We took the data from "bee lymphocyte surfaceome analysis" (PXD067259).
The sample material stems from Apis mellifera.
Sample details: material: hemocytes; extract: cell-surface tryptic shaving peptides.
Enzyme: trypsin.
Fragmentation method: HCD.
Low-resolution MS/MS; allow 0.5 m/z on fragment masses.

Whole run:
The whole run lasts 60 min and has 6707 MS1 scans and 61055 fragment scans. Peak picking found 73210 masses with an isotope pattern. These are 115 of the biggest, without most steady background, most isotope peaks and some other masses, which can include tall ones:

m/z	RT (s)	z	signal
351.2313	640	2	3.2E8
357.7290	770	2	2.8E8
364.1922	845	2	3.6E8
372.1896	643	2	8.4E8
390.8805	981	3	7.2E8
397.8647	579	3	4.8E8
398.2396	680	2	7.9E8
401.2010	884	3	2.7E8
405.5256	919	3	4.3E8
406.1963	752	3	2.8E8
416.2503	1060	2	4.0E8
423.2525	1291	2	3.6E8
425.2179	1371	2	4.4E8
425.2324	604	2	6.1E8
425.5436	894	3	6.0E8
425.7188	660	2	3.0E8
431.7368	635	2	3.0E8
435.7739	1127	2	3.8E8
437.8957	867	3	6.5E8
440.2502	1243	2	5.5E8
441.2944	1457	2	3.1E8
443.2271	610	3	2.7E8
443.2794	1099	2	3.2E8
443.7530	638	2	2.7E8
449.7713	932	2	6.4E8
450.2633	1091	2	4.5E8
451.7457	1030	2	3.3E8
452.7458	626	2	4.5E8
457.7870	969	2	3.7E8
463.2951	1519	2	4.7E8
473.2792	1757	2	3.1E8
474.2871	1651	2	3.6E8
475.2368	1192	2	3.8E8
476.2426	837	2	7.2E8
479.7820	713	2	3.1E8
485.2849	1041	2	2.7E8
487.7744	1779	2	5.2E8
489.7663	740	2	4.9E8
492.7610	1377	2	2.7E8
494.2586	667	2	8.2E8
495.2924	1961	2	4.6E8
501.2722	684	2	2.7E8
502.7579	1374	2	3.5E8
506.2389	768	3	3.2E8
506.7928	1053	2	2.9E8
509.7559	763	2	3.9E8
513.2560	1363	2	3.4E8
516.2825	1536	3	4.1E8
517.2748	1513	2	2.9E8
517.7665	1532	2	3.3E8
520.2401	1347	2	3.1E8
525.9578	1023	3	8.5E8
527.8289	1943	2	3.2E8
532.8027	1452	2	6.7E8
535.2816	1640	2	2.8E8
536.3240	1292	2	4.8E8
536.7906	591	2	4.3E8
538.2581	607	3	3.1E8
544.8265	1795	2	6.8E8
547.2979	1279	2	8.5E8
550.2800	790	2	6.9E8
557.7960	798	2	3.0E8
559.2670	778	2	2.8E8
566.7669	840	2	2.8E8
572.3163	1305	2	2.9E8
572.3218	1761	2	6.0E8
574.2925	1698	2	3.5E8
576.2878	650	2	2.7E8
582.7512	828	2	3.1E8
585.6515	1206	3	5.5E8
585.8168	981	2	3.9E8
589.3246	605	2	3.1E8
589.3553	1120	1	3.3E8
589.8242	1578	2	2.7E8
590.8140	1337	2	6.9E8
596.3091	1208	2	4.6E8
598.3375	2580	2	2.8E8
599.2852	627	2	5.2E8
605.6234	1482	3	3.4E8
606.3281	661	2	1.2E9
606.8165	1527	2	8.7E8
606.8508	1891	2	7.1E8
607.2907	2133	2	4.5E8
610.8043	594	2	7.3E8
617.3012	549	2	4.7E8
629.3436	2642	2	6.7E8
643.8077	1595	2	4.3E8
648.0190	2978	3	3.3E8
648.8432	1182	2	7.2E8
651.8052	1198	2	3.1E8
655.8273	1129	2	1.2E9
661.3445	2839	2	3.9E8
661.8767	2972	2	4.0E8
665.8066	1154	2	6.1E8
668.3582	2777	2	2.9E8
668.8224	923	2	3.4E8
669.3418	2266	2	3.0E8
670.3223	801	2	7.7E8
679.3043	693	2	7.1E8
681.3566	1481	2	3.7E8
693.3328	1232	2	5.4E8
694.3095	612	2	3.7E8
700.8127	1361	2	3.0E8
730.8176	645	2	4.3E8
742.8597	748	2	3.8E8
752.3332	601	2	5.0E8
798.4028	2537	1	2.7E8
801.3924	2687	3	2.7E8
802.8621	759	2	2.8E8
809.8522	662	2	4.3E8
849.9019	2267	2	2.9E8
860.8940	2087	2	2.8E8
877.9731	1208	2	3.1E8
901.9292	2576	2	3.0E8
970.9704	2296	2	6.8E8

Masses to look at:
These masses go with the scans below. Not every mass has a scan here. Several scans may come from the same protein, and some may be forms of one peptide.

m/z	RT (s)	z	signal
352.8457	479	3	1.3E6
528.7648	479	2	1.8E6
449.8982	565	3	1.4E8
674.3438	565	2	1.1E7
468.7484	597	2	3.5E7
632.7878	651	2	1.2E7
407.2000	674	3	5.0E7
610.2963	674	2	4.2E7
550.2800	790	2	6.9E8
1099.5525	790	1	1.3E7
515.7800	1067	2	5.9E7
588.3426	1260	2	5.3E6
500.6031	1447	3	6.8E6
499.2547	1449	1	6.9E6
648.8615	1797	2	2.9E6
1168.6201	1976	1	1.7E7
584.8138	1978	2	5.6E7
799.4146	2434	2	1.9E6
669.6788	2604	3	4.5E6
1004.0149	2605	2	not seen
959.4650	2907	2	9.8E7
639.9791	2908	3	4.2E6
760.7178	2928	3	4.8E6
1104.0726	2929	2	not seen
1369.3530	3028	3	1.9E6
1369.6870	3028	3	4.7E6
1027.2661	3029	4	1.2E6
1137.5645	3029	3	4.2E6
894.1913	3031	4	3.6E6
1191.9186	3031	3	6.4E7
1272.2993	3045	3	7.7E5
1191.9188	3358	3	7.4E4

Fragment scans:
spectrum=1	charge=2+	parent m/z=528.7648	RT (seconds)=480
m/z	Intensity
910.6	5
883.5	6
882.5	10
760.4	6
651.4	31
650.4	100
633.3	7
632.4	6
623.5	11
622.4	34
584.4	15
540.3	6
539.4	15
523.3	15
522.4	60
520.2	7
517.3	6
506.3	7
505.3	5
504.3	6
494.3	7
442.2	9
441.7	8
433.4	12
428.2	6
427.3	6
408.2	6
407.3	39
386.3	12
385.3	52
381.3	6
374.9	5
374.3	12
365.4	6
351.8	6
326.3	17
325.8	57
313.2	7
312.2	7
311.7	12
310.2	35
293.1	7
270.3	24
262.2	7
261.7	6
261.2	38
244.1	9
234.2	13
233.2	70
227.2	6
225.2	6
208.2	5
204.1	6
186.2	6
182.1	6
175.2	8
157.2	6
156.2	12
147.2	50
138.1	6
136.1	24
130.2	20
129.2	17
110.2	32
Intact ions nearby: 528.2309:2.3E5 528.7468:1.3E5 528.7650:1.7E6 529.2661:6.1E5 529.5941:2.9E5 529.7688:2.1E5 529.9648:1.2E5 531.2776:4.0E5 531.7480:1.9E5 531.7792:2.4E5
Interpreted peaks: 147.2 (y1) | 310.2 (y2) | 407.3 (y3) | 270.3 (b2) | 385.3 (b3) | 522.4 (b4) | 650.4 (b5) | 325.8 (b5^2+) | 374.3 (b6^2+) | 910.6 (b7) | 130.2 (y1-NH3) | 293.1 (y2-NH3) | 517.3 (y4-H2O) | 441.7 (y7-H2O^2+) | 504.3 (b4-H2O) | 632.4 (b5-H2O) | 633.3 (b5-NH3) | 494.3 (a4) | 129.2 (a1 or y1-H2O) | 882.5 (y7-H2O or a7) | 110.2 (imm(H)) | 136.1 (imm(Y)) | 386.3 (b3 13C) | 408.2 (y3 13C) | 523.3 (b4 13C) | 651.4 (b5 13C)
Peptide call: RLDHQPYQ
Estimated confidence: confident
Source protein: Hexamerin 110 (Hex110, A0A7M6UMR7)

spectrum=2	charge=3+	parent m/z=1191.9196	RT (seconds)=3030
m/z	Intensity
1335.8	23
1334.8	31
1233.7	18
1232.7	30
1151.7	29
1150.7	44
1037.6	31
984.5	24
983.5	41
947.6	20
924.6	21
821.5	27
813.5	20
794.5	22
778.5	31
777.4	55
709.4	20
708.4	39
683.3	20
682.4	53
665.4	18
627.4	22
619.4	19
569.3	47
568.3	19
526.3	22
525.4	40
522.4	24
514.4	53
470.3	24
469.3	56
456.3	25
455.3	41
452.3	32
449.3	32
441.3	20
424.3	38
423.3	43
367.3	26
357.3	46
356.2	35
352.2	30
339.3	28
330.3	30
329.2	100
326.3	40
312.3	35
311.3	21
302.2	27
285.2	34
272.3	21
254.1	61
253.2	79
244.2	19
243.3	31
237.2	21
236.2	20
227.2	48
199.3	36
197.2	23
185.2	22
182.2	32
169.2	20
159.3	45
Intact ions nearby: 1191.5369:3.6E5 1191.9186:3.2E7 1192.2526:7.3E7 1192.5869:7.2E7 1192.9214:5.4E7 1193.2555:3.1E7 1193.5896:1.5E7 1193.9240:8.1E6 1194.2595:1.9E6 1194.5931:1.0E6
Interpreted peaks: 182.2 (y1) | 329.2 (y2) | 525.4 (y4) | 777.4 (y6) | 947.6 (y8) | 1232.7 (y11) | 227.2 (b2) | 469.3 (b5) | 794.5 (b8) | 1037.6 (b10) | 1150.7 (b11) | 311.3 (y2-H2O) | 452.3 (b5-NH3) | 199.3 (a2) | 441.3 (a5) | 159.3 (imm(W)) | 470.3 (b5 13C) | 778.5 (y6 13C) | 1151.7 (b11 13C) | 1233.7 (y11 13C)
Peptide call: LLGNAPEVENIWDYTPSSLELGEVAVHDPVFY
Estimated confidence: fairly confident
Source protein: Hexamerin 110 (Hex110, A0A7M6UMR7)

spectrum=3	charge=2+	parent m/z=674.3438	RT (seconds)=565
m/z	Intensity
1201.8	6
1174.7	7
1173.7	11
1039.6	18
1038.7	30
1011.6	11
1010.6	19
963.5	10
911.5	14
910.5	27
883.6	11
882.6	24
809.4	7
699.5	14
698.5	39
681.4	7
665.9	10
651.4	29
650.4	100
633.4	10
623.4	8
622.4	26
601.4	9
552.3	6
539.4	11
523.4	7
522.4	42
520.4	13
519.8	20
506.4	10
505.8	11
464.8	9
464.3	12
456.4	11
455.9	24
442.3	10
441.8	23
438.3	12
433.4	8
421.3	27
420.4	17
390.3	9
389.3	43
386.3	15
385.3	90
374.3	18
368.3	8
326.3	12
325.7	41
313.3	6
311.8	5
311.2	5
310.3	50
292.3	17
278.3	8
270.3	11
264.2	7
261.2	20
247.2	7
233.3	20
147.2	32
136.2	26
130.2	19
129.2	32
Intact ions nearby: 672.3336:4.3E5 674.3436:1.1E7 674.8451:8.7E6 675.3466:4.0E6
Against scan 1, this peptide measures about 291.16 Da heavier. The peaks in common include that scan's b2, b3, b4, b5, b5^2+, b6^2+ and b7. Shifted by that mass: scan 1's y1 to 438.3 (y3 here), y2 to 601.4 (y4 here), y3 to 698.5 (y5 here).
Interpreted peaks: 147.2 (y1) | 310.3 (y2) | 438.3 (y3) | 601.4 (y4) | 698.5 (y5) | 963.5 (y7) | 270.3 (b2) | 385.3 (b3) | 522.4 (b4) | 650.4 (b5) | 325.7 (b5^2+) | 374.3 (b6^2+) | 910.5 (b7) | 455.9 (b7^2+) | 1038.7 (b8) | 519.8 (b8^2+) | 1201.8 (b9) | 292.3 (y2-H2O) | 420.4 (y3-H2O) | 421.3 (y3-NH3) | 681.4 (y5-NH3) | 809.4 (y6-NH3) | 368.3 (b3-NH3) | 633.4 (b5-NH3) | 129.2 (a1) | 622.4 (a5) | 882.6 (a7) | 1010.6 (a8) | 136.2 (imm(Y)) | 386.3 (b3 13C) | 523.4 (b4 13C) | 651.4 (b5 13C) | 699.5 (y5 13C) | 911.5 (b7 13C) | 1039.6 (b8 13C)
Peptide call: RLDHQPYQYK
Estimated confidence: confident
Source protein: Hexamerin 110 (Hex110, A0A7M6UMR7)

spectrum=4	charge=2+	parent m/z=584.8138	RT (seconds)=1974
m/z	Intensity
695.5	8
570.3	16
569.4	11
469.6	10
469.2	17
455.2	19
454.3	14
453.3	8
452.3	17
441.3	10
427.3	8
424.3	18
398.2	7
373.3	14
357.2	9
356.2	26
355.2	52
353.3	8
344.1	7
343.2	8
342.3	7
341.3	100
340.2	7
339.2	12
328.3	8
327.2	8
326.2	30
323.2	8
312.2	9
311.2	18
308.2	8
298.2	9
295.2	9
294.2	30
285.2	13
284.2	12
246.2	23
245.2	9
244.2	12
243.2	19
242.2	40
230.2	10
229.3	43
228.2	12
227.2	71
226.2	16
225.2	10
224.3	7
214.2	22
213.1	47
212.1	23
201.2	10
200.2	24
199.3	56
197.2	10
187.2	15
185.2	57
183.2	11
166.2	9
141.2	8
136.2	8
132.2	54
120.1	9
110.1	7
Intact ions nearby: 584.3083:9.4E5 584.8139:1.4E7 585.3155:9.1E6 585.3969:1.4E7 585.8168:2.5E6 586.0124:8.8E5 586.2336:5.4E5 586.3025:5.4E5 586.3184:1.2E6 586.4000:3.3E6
Interpreted peaks: 132.2 (y1) | 246.2 (y2) | 227.2 (b2) | 284.2 (b3) | 398.2 (b4) | 469.2 (b5) | 695.5 (b7) | 452.3 (b5-NH3) | 199.3 (a2)
Peptide call: LLGNAPEVENI
Estimated confidence: confident
Source protein: Hexamerin 110 (Hex110, A0A7M6UMR7)

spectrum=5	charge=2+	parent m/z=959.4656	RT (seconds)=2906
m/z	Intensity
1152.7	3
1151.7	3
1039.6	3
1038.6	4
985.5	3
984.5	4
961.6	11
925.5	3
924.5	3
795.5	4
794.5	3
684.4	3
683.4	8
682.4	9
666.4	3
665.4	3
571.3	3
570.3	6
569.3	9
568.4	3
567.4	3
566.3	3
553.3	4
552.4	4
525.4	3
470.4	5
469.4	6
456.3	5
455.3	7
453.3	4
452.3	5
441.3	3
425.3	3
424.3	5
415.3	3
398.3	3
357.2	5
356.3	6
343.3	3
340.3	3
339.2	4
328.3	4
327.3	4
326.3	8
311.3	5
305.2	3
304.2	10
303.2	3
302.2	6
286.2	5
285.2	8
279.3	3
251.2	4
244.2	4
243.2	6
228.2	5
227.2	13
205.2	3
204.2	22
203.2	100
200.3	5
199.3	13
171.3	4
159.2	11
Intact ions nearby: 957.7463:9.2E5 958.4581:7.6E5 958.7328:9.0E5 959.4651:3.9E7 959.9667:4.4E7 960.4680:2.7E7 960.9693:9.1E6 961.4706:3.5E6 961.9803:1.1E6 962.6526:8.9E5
Compared with scan 4, the neutral mass is about 749.30 Da heavier. The peaks in common include scan 4's b2, b4 and b5.
Interpreted peaks: 203.2 (y2) | 304.2 (y3) | 227.2 (b2) | 398.3 (b4) | 469.4 (b5) | 566.3 (b6) | 794.5 (b8) | 452.3 (b5-NH3) | 199.3 (a2) | 441.3 (a5) | 159.2 (imm(W))
Peptide call: LLGNAPEVENIWDYTPS
Estimated confidence: fairly confident
Source protein: Hexamerin 110 (Hex110, A0A7M6UMR7)

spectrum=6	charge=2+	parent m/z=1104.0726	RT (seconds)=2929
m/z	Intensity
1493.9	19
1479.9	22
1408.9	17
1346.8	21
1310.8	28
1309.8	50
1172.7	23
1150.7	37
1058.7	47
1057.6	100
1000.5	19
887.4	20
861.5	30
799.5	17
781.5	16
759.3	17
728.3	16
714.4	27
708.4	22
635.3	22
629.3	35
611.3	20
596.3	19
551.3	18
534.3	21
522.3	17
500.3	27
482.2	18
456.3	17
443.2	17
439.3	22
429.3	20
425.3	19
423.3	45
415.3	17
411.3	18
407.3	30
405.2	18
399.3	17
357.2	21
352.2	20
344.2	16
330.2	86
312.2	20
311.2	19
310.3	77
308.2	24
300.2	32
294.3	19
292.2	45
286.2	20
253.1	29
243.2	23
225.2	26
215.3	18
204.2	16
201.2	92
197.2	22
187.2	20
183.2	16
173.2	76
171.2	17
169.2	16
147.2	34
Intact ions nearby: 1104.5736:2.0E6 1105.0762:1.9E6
Interpreted peaks: 147.2 (y1) | 310.3 (y2) | 423.3 (y3) | 551.3 (y4) | 714.4 (y5) | 861.5 (y6) | 1057.6 (y8) | 1172.7 (y9) | 1309.8 (y10) | 1408.9 (y11) | 1479.9 (y12) | 201.2 (b2) | 330.2 (b3) | 443.2 (b4) | 500.3 (b5) | 629.3 (b6) | 728.3 (b7) | 799.5 (b8) | 1150.7 (b11) | 1346.8 (b13) | 1493.9 (b14) | 292.2 (y2-H2O) | 405.2 (y3-H2O) | 534.3 (y4-NH3) | 183.2 (b2-H2O) | 312.2 (b3-H2O) | 425.3 (b4-H2O) | 482.2 (b5-H2O) | 611.3 (b6-H2O) | 781.5 (b8-H2O) | 173.2 (a2) | 415.3 (a4) | 1058.7 (y8 13C) | 1310.8 (y10 13C)
Peptide call: SLELGEVAVHDPVFYQLYK
Estimated confidence: confident
Source protein: Hexamerin 110 (Hex110, A0A7M6UMR7)

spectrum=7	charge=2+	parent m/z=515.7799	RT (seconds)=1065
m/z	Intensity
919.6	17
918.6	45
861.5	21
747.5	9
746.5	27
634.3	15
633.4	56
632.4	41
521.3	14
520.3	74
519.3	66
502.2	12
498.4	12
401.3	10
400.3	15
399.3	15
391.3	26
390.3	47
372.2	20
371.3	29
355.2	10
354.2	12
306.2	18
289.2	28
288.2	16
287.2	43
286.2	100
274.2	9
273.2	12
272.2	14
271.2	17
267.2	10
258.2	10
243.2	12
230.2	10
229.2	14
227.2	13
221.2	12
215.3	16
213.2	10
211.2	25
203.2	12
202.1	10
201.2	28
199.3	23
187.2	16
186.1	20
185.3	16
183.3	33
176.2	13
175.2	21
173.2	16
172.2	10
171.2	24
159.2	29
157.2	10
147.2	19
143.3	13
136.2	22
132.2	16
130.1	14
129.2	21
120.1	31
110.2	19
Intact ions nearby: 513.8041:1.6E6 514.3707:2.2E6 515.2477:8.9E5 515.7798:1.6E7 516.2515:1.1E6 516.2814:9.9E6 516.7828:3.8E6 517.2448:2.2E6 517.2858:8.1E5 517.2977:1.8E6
Interpreted peaks: 175.2 (y1) | 390.3 (y4) | 519.3 (y5) | 632.4 (y6) | 171.2 (b2) | 286.2 (b3) | 399.3 (b4) | 157.2 (y1-H2O) | 502.2 (y5-NH3) | 258.2 (a3) | 371.3 (a4)
Peptide call: LGDLIEGTGR
Estimated confidence: confident
Source protein: Hexamerin 110 (Hex110, A0A7M6UMR7)

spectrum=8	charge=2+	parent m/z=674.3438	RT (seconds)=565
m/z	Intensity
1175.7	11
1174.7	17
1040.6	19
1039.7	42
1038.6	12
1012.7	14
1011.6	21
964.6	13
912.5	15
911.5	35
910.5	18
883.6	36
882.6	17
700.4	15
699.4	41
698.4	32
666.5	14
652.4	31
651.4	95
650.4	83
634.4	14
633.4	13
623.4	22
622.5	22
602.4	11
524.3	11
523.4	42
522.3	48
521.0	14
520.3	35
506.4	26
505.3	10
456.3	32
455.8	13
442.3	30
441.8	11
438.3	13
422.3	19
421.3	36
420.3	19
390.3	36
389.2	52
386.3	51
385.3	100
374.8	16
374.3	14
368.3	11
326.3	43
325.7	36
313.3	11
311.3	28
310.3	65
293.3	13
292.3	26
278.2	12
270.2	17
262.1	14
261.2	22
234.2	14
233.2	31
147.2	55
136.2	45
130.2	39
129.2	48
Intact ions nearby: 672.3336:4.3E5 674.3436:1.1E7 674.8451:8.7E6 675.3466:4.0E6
The same precursor as scan 3 and at about the same time. The peaks in common include scan 3's b6^2+, b7, b7^2+, b8, y1, y2, y3 and y5.
Interpreted peaks: 147.2 (y1) | 310.3 (y2) | 438.3 (y3) | 698.4 (y5) | 270.2 (b2) | 385.3 (b3) | 522.3 (b4) | 650.4 (b5) | 325.7 (b5^2+) | 374.3 (b6^2+) | 910.5 (b7) | 455.8 (b7^2+) | 1038.6 (b8) | 292.3 (y2-H2O) | 420.3 (y3-H2O) | 368.3 (b3-NH3) | 505.3 (b4-NH3) | 633.4 (b5-NH3) | 129.2 (a1 or y1-H2O) | 136.2 (imm(Y))
Peptide call: RLDHQPYQYK
Estimated confidence: confident
Source protein: Hexamerin 110 (Hex110, A0A7M6UMR7)

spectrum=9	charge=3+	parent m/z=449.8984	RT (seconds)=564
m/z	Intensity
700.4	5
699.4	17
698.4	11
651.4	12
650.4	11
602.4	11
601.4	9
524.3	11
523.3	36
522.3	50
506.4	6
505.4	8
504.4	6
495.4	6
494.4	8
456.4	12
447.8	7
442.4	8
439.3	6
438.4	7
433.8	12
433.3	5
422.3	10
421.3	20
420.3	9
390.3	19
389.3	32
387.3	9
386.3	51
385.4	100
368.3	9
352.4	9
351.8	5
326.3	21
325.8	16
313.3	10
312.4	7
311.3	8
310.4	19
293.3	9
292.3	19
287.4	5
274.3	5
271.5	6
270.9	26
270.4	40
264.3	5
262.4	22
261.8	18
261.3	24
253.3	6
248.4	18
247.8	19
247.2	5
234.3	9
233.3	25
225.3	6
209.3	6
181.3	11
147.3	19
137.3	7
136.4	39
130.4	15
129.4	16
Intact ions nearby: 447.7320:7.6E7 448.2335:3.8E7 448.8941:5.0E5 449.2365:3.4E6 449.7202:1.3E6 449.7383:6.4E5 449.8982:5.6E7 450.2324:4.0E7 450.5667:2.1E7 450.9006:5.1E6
The same neutral mass as scan 3, in a different charge state and at about the same time. Recurring here: scan 3's b3, b4, b5, b5^2+, y1, y2, y3 and y5.
Interpreted peaks: 147.3 (y1) | 310.4 (y2) | 438.4 (y3) | 698.4 (y5) | 270.4 (b2) | 385.4 (b3) | 522.3 (b4) | 261.8 (b4^2+) | 650.4 (b5) | 325.8 (b5^2+) | 420.3 (y3-H2O) | 421.3 (y3-NH3) | 253.3 (b2-NH3) | 368.3 (b3-NH3) | 504.4 (b4-H2O) | 505.4 (b4-NH3) | 601.4 (y4 or b9^2+) | 136.4 (imm(Y))
Peptide call: RLDHQPYQYK
Estimated confidence: confident
Source protein: Hexamerin 110 (Hex110, A0A7M6UMR7)

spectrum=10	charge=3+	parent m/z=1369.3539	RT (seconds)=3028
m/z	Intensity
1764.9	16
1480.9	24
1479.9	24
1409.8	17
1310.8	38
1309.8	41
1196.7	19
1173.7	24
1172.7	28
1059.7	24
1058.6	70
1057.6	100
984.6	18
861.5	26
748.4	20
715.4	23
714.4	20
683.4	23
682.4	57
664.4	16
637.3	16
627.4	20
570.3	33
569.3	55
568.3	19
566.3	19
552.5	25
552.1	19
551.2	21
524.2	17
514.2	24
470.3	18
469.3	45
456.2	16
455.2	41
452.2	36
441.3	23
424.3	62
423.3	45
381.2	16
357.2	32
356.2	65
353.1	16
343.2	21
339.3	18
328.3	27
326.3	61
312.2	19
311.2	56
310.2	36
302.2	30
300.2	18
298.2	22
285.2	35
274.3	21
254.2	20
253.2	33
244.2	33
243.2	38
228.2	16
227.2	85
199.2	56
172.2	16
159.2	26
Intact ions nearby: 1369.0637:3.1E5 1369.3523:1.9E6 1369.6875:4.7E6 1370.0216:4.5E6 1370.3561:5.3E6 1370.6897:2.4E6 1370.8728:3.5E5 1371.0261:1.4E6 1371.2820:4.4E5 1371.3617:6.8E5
Against scan 2, the neutral mass is about 532.30 Da heavier. Shared peaks include that scan's b2 and b5. Moved by the same mass: scan 2's y1 to 714.4 (y5 here), y2 to 861.5 (y6 here), y4 to 1057.6 (y8 here), y6 to 1309.8 (y10 here), y8 to 1479.9 (y12 here).
Interpreted peaks: 310.2 (y2) | 423.3 (y3) | 714.4 (y5) | 861.5 (y6) | 1057.6 (y8) | 1172.7 (y9) | 1309.8 (y10) | 1479.9 (y12) | 1764.9 (y15) | 227.2 (b2) | 469.3 (b5) | 566.3 (b6) | 381.2 (b4-NH3) | 199.2 (a2) | 441.3 (a5) | 159.2 (imm(W)) | 470.3 (b5 13C) | 1058.6 (y8 13C) | 1173.7 (y9 13C) | 1310.8 (y10 13C) | 1480.9 (y12 13C)
Peptide call: LLGNAPEVENIWDYTPSSLELGEVAVHDPVFYQLYK
Estimated confidence: fairly confident
Source protein: Hexamerin 110 (Hex110, A0A7M6UMR7)

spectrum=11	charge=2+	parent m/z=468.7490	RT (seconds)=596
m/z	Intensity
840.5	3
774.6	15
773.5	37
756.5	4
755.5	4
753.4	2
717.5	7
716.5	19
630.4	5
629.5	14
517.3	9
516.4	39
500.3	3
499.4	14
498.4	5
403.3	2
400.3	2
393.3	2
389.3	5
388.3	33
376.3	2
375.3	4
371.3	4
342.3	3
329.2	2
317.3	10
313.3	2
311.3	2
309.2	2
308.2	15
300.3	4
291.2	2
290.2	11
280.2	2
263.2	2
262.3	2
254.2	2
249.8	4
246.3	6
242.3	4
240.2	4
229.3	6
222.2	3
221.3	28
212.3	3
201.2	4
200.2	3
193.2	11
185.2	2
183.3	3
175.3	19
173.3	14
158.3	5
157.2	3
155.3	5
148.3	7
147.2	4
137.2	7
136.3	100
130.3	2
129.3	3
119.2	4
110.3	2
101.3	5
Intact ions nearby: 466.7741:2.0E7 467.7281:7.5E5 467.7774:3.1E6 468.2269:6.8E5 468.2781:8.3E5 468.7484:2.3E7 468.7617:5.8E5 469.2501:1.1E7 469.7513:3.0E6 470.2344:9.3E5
Interpreted peaks: 175.3 (y1) | 246.3 (y2) | 317.3 (y3) | 388.3 (y4) | 516.4 (y5) | 629.5 (y6) | 716.5 (y7) | 773.5 (y8) | 221.3 (b2) | 308.2 (b3) | 157.2 (y1-H2O) | 158.3 (y1-NH3) | 229.3 (y2-NH3) | 300.3 (y3-NH3) | 371.3 (y4-NH3) | 498.4 (y5-H2O) | 499.4 (y5-NH3) | 755.5 (y8-H2O) | 290.2 (b3-H2O) | 403.3 (b4-H2O) | 193.2 (a2) | 280.2 (a3) | 393.3 (a4) | 389.3 (y4 13C) | 500.3 (y5-NH3 13C) | 517.3 (y5 13C) | 630.4 (y6 13C) | 717.5 (y7 13C) | 774.6 (y8 13C)
Peptide call: YGSLQAAAR
Estimated confidence: confident
Source protein: Hexamerin 110 (Hex110, A0A7M6UMR7)

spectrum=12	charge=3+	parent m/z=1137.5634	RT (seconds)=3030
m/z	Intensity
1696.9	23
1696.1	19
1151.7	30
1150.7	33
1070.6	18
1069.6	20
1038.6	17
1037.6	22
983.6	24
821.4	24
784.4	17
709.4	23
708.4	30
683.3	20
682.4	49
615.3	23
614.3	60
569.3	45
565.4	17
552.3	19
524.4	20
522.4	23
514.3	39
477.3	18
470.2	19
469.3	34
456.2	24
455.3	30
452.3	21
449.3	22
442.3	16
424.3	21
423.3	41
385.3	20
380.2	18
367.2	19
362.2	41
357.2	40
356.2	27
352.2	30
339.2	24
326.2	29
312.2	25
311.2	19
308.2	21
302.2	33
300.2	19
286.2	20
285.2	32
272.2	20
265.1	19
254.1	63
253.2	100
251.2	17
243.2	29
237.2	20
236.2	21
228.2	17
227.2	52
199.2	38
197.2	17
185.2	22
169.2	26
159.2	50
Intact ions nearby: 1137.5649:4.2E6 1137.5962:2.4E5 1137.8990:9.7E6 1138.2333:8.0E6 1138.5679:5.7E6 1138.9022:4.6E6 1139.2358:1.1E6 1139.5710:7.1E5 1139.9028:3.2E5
Relative to scan 2, this peptide measures about 163.07 Da lighter. The two peak together, so the shorter may have broken off the longer in the ion source. Shared peaks include that scan's b2, b5, b10 and b11. Shifted by that mass: that scan's y4 to 362.2 (y3 here), y6 to 614.3 (y5 here), y8 to 784.4 (y7 here), y11 to 1069.6 (y10 here).
Interpreted peaks: 265.1 (y2) | 362.2 (y3) | 477.3 (y4) | 614.3 (y5) | 357.2 (y6^2+) | 784.4 (y7) | 442.3 (y8^2+) | 1069.6 (y10) | 227.2 (b2) | 469.3 (b5) | 1037.6 (b10) | 1150.7 (b11) | 380.2 (b4-H2O) | 452.3 (b5-NH3) | 199.2 (a2) | 159.2 (imm(W)) | 615.3 (y5 13C) | 1038.6 (b10 13C) | 1151.7 (b11 13C)
Peptide call: LLGNAPEVENIWDYTPSSLELGEVAVHDPVF
Estimated confidence: fairly confident
Source protein: Hexamerin 110 (Hex110, A0A7M6UMR7)

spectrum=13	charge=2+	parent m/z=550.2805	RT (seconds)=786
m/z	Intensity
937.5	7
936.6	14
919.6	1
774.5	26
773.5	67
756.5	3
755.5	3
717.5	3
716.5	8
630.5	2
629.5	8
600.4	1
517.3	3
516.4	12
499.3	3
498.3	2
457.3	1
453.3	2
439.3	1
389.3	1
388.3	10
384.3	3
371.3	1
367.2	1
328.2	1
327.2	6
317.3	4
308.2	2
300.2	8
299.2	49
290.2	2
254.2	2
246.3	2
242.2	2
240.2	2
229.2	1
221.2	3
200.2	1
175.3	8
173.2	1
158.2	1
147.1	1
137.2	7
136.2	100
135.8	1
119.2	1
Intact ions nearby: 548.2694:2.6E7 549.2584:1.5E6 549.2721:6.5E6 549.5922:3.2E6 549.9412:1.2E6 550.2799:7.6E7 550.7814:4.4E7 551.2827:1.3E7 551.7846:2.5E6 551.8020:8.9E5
Compared with scan 11, the neutral mass is about 163.06 Da heavier. Recurring here: scan 11's y1, y2, y3, y4, y5, y6, y7 and y8. Shifted by that mass: that scan's b2 to 384.3 (b3 here).
Interpreted peaks: 175.3 (y1) | 246.3 (y2) | 317.3 (y3) | 388.3 (y4) | 516.4 (y5) | 629.5 (y6) | 716.5 (y7) | 773.5 (y8) | 936.6 (y9) | 327.2 (b2) | 384.3 (b3) | 499.3 (y5-NH3) | 453.3 (b4-H2O) | 299.2 (a2) | 389.3 (y4 13C) | 517.3 (y5 13C) | 630.5 (y6 13C) | 717.5 (y7 13C) | 774.5 (y8 13C) | 937.5 (y9 13C)
Peptide call: YYGSLQAAAR
Estimated confidence: confident
Source protein: Hexamerin 110 (Hex110, A0A7M6UMR7)

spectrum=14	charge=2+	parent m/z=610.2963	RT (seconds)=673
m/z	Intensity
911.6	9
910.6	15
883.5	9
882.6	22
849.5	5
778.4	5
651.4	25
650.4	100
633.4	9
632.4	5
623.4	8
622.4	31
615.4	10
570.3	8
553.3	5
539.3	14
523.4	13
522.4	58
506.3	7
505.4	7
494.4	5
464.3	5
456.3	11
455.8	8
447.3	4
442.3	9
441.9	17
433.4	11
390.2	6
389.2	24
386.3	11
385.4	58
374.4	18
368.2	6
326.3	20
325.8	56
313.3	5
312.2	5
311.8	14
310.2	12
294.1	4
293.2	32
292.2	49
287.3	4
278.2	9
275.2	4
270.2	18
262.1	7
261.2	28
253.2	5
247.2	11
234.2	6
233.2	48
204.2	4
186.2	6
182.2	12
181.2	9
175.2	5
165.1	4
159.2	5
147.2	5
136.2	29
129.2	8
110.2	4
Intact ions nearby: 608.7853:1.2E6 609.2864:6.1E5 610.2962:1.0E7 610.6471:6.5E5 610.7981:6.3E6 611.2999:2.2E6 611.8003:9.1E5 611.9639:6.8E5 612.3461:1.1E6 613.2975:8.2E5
Against scan 3, this peptide measures about 128.10 Da lighter. Shared peaks include scan 3's b2, b3, b4, b5, b5^2+, b6^2+, b7 and b7^2+. Moved by the same mass: that scan's y2 to 182.2 (y1 here), y3 to 310.2 (y2 here), y5 to 570.3 (y4 here).
Interpreted peaks: 182.2 (y1) | 310.2 (y2) | 570.3 (y4) | 270.2 (b2) | 385.4 (b3) | 522.4 (b4) | 650.4 (b5) | 325.8 (b5^2+) | 374.4 (b6^2+) | 910.6 (b7) | 455.8 (b7^2+) | 165.1 (y1-NH3) | 292.2 (y2-H2O) | 456.3 (y3-NH3) | 553.3 (y4-NH3) | 253.2 (b2-NH3) | 368.2 (b3-NH3) | 505.4 (b4-NH3) | 632.4 (b5-H2O) | 633.4 (b5-NH3) | 129.2 (a1) | 494.4 (a4) | 882.6 (a7) | 110.2 (imm(H)) | 136.2 (imm(Y)) | 386.3 (b3 13C) | 523.4 (b4 13C) | 651.4 (b5 13C) | 911.6 (b7 13C)
Peptide call: RLDHQPYQY
Estimated confidence: confident
Source protein: Hexamerin 110 (Hex110, A0A7M6UMR7)

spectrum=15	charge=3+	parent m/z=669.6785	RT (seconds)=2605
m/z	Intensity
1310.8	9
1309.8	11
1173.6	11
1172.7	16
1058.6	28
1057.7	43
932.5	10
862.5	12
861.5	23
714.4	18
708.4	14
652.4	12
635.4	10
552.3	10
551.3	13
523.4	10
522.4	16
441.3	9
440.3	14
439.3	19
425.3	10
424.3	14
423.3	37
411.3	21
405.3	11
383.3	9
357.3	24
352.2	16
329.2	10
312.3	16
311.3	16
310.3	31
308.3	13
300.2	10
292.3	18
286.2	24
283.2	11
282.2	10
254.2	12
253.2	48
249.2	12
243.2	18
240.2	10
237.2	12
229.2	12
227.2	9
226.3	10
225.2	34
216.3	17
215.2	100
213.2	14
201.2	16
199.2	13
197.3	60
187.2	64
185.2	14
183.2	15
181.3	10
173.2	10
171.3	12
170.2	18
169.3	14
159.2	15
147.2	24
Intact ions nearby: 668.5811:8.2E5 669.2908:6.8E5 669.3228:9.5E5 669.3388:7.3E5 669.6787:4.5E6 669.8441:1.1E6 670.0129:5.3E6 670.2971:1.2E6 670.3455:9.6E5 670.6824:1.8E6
Against scan 6, the neutral mass is about 200.12 Da lighter. The peaks in common include that scan's y2, y3, y4, y5, y6, y8, y9 and y10. Shifted by that mass: that scan's b4 to 243.2 (b2 here), b5 to 300.2 (b3 here).
Interpreted peaks: 147.2 (y1) | 310.3 (y2) | 423.3 (y3) | 551.3 (y4) | 714.4 (y5) | 861.5 (y6) | 1057.7 (y8) | 1172.7 (y9) | 1309.8 (y10) | 243.2 (b2) | 300.2 (b3) | 292.3 (y2-H2O) | 405.3 (y3-H2O) | 225.2 (b2-H2O) | 282.2 (b3-H2O) | 411.3 (b4-H2O) | 932.5 (b9-H2O) | 215.2 (a2) | 424.3 (y3 13C) | 862.5 (y6 13C) | 1058.6 (y8 13C) | 1173.6 (y9 13C) | 1310.8 (y10 13C)
Peptide call: ELGEVAVHDPVFYQLYK
Estimated confidence: confident
Source protein: Hexamerin 110 (Hex110, A0A7M6UMR7)

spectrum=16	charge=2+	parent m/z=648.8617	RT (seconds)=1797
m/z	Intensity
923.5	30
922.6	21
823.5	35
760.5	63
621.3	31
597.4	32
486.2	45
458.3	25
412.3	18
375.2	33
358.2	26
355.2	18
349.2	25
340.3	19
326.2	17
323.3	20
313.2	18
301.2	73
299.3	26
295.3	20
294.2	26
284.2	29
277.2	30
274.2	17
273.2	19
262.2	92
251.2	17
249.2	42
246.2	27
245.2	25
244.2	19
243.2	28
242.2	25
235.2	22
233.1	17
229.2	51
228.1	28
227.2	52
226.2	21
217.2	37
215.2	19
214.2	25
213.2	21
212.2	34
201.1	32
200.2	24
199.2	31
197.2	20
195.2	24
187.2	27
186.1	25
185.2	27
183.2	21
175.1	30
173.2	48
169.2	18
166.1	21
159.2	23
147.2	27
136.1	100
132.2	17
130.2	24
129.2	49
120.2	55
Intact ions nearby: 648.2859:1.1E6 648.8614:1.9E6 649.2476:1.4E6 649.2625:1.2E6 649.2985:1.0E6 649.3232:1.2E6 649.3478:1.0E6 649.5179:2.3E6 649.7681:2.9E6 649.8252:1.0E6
Relative to scan 4, this peptide measures about 128.10 Da heavier. The peaks in common include that scan's y1 and y2. Moved by the same mass: scan 4's b2 to 355.2 (b3 here), b3 to 412.3 (b4 here), b5 to 597.4 (b6 here), b7 to 823.5 (b8 here).
Interpreted peaks: 132.2 (y1) | 246.2 (y2) | 375.2 (y3) | 242.2 (b2) | 355.2 (b3) | 412.3 (b4) | 597.4 (b6) | 823.5 (b8) | 922.6 (b9) | 358.2 (y3-NH3) | 214.2 (a2)
Peptide call: KLLGNAPEVENI
Estimated confidence: fairly confident
Source protein: Hexamerin 110 (Hex110, A0A7M6UMR7)

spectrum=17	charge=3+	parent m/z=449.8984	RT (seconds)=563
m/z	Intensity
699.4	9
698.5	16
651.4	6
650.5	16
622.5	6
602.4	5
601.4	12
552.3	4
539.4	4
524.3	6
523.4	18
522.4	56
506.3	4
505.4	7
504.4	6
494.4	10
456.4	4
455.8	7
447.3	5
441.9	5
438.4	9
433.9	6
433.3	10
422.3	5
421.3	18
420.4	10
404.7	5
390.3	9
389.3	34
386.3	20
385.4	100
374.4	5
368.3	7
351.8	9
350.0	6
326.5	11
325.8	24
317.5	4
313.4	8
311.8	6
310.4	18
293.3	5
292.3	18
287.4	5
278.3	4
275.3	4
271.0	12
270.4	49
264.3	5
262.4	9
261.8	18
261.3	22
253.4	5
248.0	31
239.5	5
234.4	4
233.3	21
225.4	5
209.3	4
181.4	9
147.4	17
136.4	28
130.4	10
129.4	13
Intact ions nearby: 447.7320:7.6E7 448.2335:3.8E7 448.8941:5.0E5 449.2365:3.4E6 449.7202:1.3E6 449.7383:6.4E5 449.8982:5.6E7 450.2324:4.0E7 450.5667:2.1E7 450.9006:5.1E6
The same precursor as scan 9 and at about the same time. Shared peaks include scan 9's b3, b4, b4^2+, b5, b5^2+, y2, y3 and y5.
Interpreted peaks: 310.4 (y2) | 438.4 (y3) | 601.4 (y4) | 698.5 (y5) | 350.0 (y5^2+) | 270.4 (b2) | 385.4 (b3) | 522.4 (b4) | 261.8 (b4^2+) | 650.5 (b5) | 325.8 (b5^2+) | 374.4 (b6^2+) | 455.8 (b7^2+) | 292.3 (y2-H2O) | 420.4 (y3-H2O) | 421.3 (y3-NH3) | 368.3 (b3-NH3) | 504.4 (b4-H2O) | 505.4 (b4-NH3) | 494.4 (a4) | 386.3 (b3 13C) | 422.3 (y3-NH3 13C) | 523.4 (b4 13C) | 602.4 (y4 13C) | 651.4 (b5 13C) | 699.4 (y5 13C)
Peptide call: RLDHQPYQYK
Estimated confidence: confident
Source protein: Hexamerin 110 (Hex110, A0A7M6UMR7)

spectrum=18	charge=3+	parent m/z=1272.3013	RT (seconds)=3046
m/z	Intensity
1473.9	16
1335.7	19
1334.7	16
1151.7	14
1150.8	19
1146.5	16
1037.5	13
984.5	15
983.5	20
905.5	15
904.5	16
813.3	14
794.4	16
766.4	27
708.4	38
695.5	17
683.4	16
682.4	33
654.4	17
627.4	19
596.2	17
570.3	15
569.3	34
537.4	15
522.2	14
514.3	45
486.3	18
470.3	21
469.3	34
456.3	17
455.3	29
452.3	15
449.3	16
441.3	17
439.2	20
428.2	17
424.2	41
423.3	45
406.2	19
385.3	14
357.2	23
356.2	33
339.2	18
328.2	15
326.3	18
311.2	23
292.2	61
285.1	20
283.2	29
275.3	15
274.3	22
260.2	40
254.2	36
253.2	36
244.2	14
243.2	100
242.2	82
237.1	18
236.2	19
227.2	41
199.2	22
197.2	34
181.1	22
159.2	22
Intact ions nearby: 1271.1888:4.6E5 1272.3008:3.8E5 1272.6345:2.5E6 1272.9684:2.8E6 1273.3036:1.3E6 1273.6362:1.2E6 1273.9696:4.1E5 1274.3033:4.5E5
Relative to scan 2, the neutral mass is about 241.15 Da heavier. The peaks in common include scan 2's b2, b5, b8, b10 and b11. Shifted by that mass: that scan's y1 to 423.3 (y3 here), y2 to 570.3 (y4 here), y4 to 766.4 (y6 here), y11 to 1473.9 (y13 here).
Interpreted peaks: 260.2 (y2) | 423.3 (y3) | 570.3 (y4) | 766.4 (y6) | 1473.9 (y13) | 227.2 (b2) | 469.3 (b5) | 695.5 (b7) | 794.4 (b8) | 1037.5 (b10) | 1150.8 (b11) | 242.2 (y2-H2O) | 243.2 (y2-NH3) | 406.2 (y3-NH3) | 452.3 (b5-NH3) | 199.2 (a2) | 441.3 (a5) | 159.2 (imm(W)) | 1151.7 (b11 13C)
Peptide call: LLGNAPEVENIWDYTPSSLELGEVAVHDPVFYQL
Estimated confidence: fairly confident
Source protein: Hexamerin 110 (Hex110, A0A7M6UMR7)

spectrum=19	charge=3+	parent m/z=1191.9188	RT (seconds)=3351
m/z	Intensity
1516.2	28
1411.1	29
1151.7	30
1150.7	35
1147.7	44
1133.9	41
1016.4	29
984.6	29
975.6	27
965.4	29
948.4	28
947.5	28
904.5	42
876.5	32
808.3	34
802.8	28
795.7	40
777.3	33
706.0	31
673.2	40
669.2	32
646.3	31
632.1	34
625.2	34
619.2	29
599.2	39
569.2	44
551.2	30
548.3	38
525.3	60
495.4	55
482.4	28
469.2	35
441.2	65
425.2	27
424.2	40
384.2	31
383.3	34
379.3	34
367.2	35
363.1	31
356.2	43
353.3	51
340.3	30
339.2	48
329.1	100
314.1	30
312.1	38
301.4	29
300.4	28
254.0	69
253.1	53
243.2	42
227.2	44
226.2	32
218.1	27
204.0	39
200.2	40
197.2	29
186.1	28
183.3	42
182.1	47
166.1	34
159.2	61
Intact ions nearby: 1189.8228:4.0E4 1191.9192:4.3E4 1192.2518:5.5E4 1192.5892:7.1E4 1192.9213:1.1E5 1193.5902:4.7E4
Same precursor as scan 2, but 5 min later. The peaks in common include scan 2's b2, b5, b11, y1, y2, y4, y6 and y8.
Interpreted peaks: 182.1 (y1) | 329.1 (y2) | 525.3 (y4) | 777.3 (y6) | 876.5 (y7) | 947.5 (y8) | 227.2 (b2) | 469.2 (b5) | 1150.7 (b11) | 1516.2 (b28-H2O^2+) | 159.2 (imm(W)) | 1151.7 (b11 13C)
Peptide call: LLGNAPEVENIWDYTPSSLELGEVAVHDPVFY
Estimated confidence: fairly confident
Source protein: Hexamerin 110 (Hex110, A0A7M6UMR7)

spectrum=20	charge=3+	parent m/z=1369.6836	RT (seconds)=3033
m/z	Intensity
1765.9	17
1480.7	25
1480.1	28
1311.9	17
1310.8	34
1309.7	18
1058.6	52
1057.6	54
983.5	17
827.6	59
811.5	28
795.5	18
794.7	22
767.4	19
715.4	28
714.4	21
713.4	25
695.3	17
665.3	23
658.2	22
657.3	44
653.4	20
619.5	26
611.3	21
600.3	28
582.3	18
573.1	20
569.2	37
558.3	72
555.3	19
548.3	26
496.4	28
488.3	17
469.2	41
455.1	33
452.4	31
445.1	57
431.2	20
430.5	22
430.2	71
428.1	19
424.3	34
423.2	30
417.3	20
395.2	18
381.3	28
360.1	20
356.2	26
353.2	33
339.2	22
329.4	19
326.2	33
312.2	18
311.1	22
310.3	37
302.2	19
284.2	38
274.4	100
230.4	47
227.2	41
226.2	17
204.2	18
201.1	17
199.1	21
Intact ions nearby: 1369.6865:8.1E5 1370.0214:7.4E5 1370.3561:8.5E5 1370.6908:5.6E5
Interpreted peaks: 310.3 (y2) | 423.2 (y3) | 715.4 (y5) | 1310.8 (y10) | 1480.7 (y12) | 1765.9 (y15) | 227.2 (b2) | 284.2 (b3) | 469.2 (b5) | 695.3 (b7) | 794.7 (b8) | 381.3 (b4-NH3) | 548.3 (b6-H2O) | 199.1 (a2) | 1311.9 (y10 13C)
Peptide call: LLGNAPEVENIWDYTPSSLELGEVAVHDPVFYQ(+0.98)LYK
Estimated confidence: tentative
Lower-ranked matches: LLGNAPEVENIWDYTPSSLELGEVAVHDPVFYQLYK at M+1, doubtful; LLGNAPEVEN(+0.98)IWDYTPSSLELGEVAVHDPVFYQLYK, doubtful
Source protein: Hexamerin 110 (Hex110, A0A7M6UMR7), if the peptide is right

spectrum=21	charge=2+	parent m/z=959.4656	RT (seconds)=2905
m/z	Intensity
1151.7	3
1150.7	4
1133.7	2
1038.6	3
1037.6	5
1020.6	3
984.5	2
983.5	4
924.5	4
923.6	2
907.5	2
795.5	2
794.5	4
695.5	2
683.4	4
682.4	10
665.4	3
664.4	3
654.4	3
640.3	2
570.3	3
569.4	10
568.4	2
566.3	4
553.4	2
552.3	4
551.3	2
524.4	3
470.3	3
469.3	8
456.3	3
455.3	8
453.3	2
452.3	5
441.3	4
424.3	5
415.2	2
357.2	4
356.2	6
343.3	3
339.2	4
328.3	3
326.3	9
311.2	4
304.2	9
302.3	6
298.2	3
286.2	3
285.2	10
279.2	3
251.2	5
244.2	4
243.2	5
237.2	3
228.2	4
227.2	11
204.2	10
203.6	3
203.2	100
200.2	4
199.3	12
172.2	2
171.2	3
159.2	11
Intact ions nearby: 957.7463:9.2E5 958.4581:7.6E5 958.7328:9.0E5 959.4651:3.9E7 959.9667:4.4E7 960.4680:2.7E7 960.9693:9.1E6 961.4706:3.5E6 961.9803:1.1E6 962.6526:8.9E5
Same precursor as scan 5 and at about the same time. Recurring here: scan 5's b2, b5, b6, b8, y2 and y3.
Interpreted peaks: 203.2 (y2) | 304.2 (y3) | 227.2 (b2) | 469.3 (b5) | 566.3 (b6) | 695.5 (b7) | 794.5 (b8) | 923.6 (b9) | 1037.6 (b10) | 1150.7 (b11) | 452.3 (b5-NH3) | 1020.6 (b10-NH3) | 1133.7 (b11-NH3) | 199.3 (a2) | 441.3 (a5) | 159.2 (imm(W)) | 470.3 (b5 13C) | 795.5 (b8 13C) | 1038.6 (b10 13C) | 1151.7 (b11 13C)
Peptide call: LLGNAPEVENIWDYTPS
Estimated confidence: confident
Source protein: Hexamerin 110 (Hex110, A0A7M6UMR7)

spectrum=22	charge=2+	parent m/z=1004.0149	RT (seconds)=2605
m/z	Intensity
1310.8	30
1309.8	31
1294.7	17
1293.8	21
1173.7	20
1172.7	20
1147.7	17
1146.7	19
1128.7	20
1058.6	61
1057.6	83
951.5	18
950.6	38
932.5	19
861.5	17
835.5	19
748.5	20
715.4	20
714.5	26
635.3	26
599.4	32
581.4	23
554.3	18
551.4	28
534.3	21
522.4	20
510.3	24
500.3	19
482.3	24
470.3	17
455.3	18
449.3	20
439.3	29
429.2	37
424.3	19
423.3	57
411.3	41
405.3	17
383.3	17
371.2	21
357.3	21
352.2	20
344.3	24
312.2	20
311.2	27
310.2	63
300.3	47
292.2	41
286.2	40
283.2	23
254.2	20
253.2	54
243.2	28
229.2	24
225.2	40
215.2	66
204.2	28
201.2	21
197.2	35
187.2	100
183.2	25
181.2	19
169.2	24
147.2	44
Same neutral mass as scan 15, at another charge and at about the same time. Shared peaks include that scan's y2, y3, y4, y5, y6, y8, y9 and y10.
Interpreted peaks: 147.2 (y1) | 310.2 (y2) | 423.3 (y3) | 551.4 (y4) | 714.5 (y5) | 861.5 (y6) | 1057.6 (y8) | 1172.7 (y9) | 1309.8 (y10) | 243.2 (b2) | 300.3 (b3) | 429.2 (b4) | 599.4 (b6) | 835.5 (b8) | 950.6 (b9) | 1146.7 (b11) | 1293.8 (b12) | 292.2 (y2-H2O) | 405.3 (y3-H2O) | 225.2 (b2-H2O) | 411.3 (b4-H2O) | 510.3 (b5-H2O) | 581.4 (b6-H2O) | 932.5 (b9-H2O) | 1128.7 (b11-H2O) | 215.2 (a2) | 500.3 (a5) | 424.3 (y3 13C) | 951.5 (b9 13C) | 1058.6 (y8 13C) | 1147.7 (b11 13C) | 1294.7 (b12 13C) | 1310.8 (y10 13C)
Peptide call: ELGEVAVHDPVFYQLYK
Estimated confidence: confident
Source protein: Hexamerin 110 (Hex110, A0A7M6UMR7)

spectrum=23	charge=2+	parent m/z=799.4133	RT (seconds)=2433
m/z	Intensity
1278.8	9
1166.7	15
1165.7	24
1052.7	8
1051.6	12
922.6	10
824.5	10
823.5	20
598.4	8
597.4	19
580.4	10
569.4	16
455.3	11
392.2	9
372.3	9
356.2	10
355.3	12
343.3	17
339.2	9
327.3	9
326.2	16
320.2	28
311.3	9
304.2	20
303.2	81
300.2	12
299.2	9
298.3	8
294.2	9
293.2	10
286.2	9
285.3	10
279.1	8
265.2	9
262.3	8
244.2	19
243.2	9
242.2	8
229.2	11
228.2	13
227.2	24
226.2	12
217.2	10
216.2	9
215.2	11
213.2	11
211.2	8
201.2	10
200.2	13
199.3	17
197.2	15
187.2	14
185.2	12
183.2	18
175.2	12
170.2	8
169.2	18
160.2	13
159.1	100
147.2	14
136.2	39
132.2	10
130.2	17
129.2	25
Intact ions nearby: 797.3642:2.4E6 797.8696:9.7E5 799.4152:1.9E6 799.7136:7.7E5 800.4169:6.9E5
Relative to scan 16, the neutral mass is about 301.10 Da heavier. The peaks in common include that scan's b2, b3, b6, b8 and b9.
Interpreted peaks: 320.2 (y2) | 242.2 (b2) | 355.3 (b3) | 597.4 (b6) | 823.5 (b8) | 922.6 (b9) | 1051.6 (b10) | 1165.7 (b11) | 1278.8 (b12) | 580.4 (b6-NH3) | 569.4 (a6) | 159.1 (imm(W)) | 598.4 (b6 13C) | 824.5 (b8 13C) | 1052.7 (b10 13C) | 1166.7 (b11 13C)
Peptide call: KLLGNAPEVENIWD
Estimated confidence: confident
Source protein: Hexamerin 110 (Hex110, A0A7M6UMR7)

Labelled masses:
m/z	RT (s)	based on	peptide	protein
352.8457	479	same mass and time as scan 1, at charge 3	RLDHQPYQ	Hex110
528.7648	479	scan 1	RLDHQPYQ	Hex110
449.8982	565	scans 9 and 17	RLDHQPYQYK	Hex110
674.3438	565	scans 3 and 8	RLDHQPYQYK	Hex110
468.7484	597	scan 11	YGSLQAAAR	Hex110
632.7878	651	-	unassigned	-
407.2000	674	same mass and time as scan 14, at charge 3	RLDHQPYQY	Hex110
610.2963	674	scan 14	RLDHQPYQY	Hex110
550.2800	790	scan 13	YYGSLQAAAR	Hex110
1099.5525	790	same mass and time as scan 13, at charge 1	YYGSLQAAAR	Hex110
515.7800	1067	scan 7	LGDLIEGTGR	Hex110
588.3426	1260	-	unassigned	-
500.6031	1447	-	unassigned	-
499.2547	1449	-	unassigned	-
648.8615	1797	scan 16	KLLGNAPEVENI	Hex110
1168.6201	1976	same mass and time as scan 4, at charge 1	LLGNAPEVENI	Hex110
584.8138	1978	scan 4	LLGNAPEVENI	Hex110
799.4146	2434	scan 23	KLLGNAPEVENIWD	Hex110
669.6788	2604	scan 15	ELGEVAVHDPVFYQLYK	Hex110
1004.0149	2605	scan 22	ELGEVAVHDPVFYQLYK	Hex110
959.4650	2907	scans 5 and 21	LLGNAPEVENIWDYTPS	Hex110
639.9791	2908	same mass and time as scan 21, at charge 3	LLGNAPEVENIWDYTPS	Hex110
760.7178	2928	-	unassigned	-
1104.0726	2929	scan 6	SLELGEVAVHDPVFYQLYK	Hex110
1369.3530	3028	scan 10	LLGNAPEVENIWDYTPSSLELGEVAVHDPVFYQLYK	Hex110
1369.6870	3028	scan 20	LLGNAPEVENIWDYTPSSLELGEVAVHDPVFYQ(+0.98)LYK (only a guess)	Hex110, if the peptide is right
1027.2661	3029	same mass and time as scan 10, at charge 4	LLGNAPEVENIWDYTPSSLELGEVAVHDPVFYQLYK	Hex110
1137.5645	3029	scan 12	LLGNAPEVENIWDYTPSSLELGEVAVHDPVF	Hex110
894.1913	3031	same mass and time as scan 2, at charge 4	LLGNAPEVENIWDYTPSSLELGEVAVHDPVFY	Hex110
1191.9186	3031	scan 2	LLGNAPEVENIWDYTPSSLELGEVAVHDPVFY	Hex110
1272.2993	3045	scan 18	LLGNAPEVENIWDYTPSSLELGEVAVHDPVFYQL	Hex110
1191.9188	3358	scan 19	LLGNAPEVENIWDYTPSSLELGEVAVHDPVFY	Hex110

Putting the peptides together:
- Scans 1, 2, 3, 4, 5, 6, 7, 8, 9, 10, 11, 12, 13, 14, 15, 16, 17, 18, 19, 21, 22 and 23: 16 peptides of Hexamerin 110 (Hex110, A0A7M6UMR7). These scans cover residues 378-387, 393-439 and 512-521 of its 1010 residues. Scan 20 may belong here too.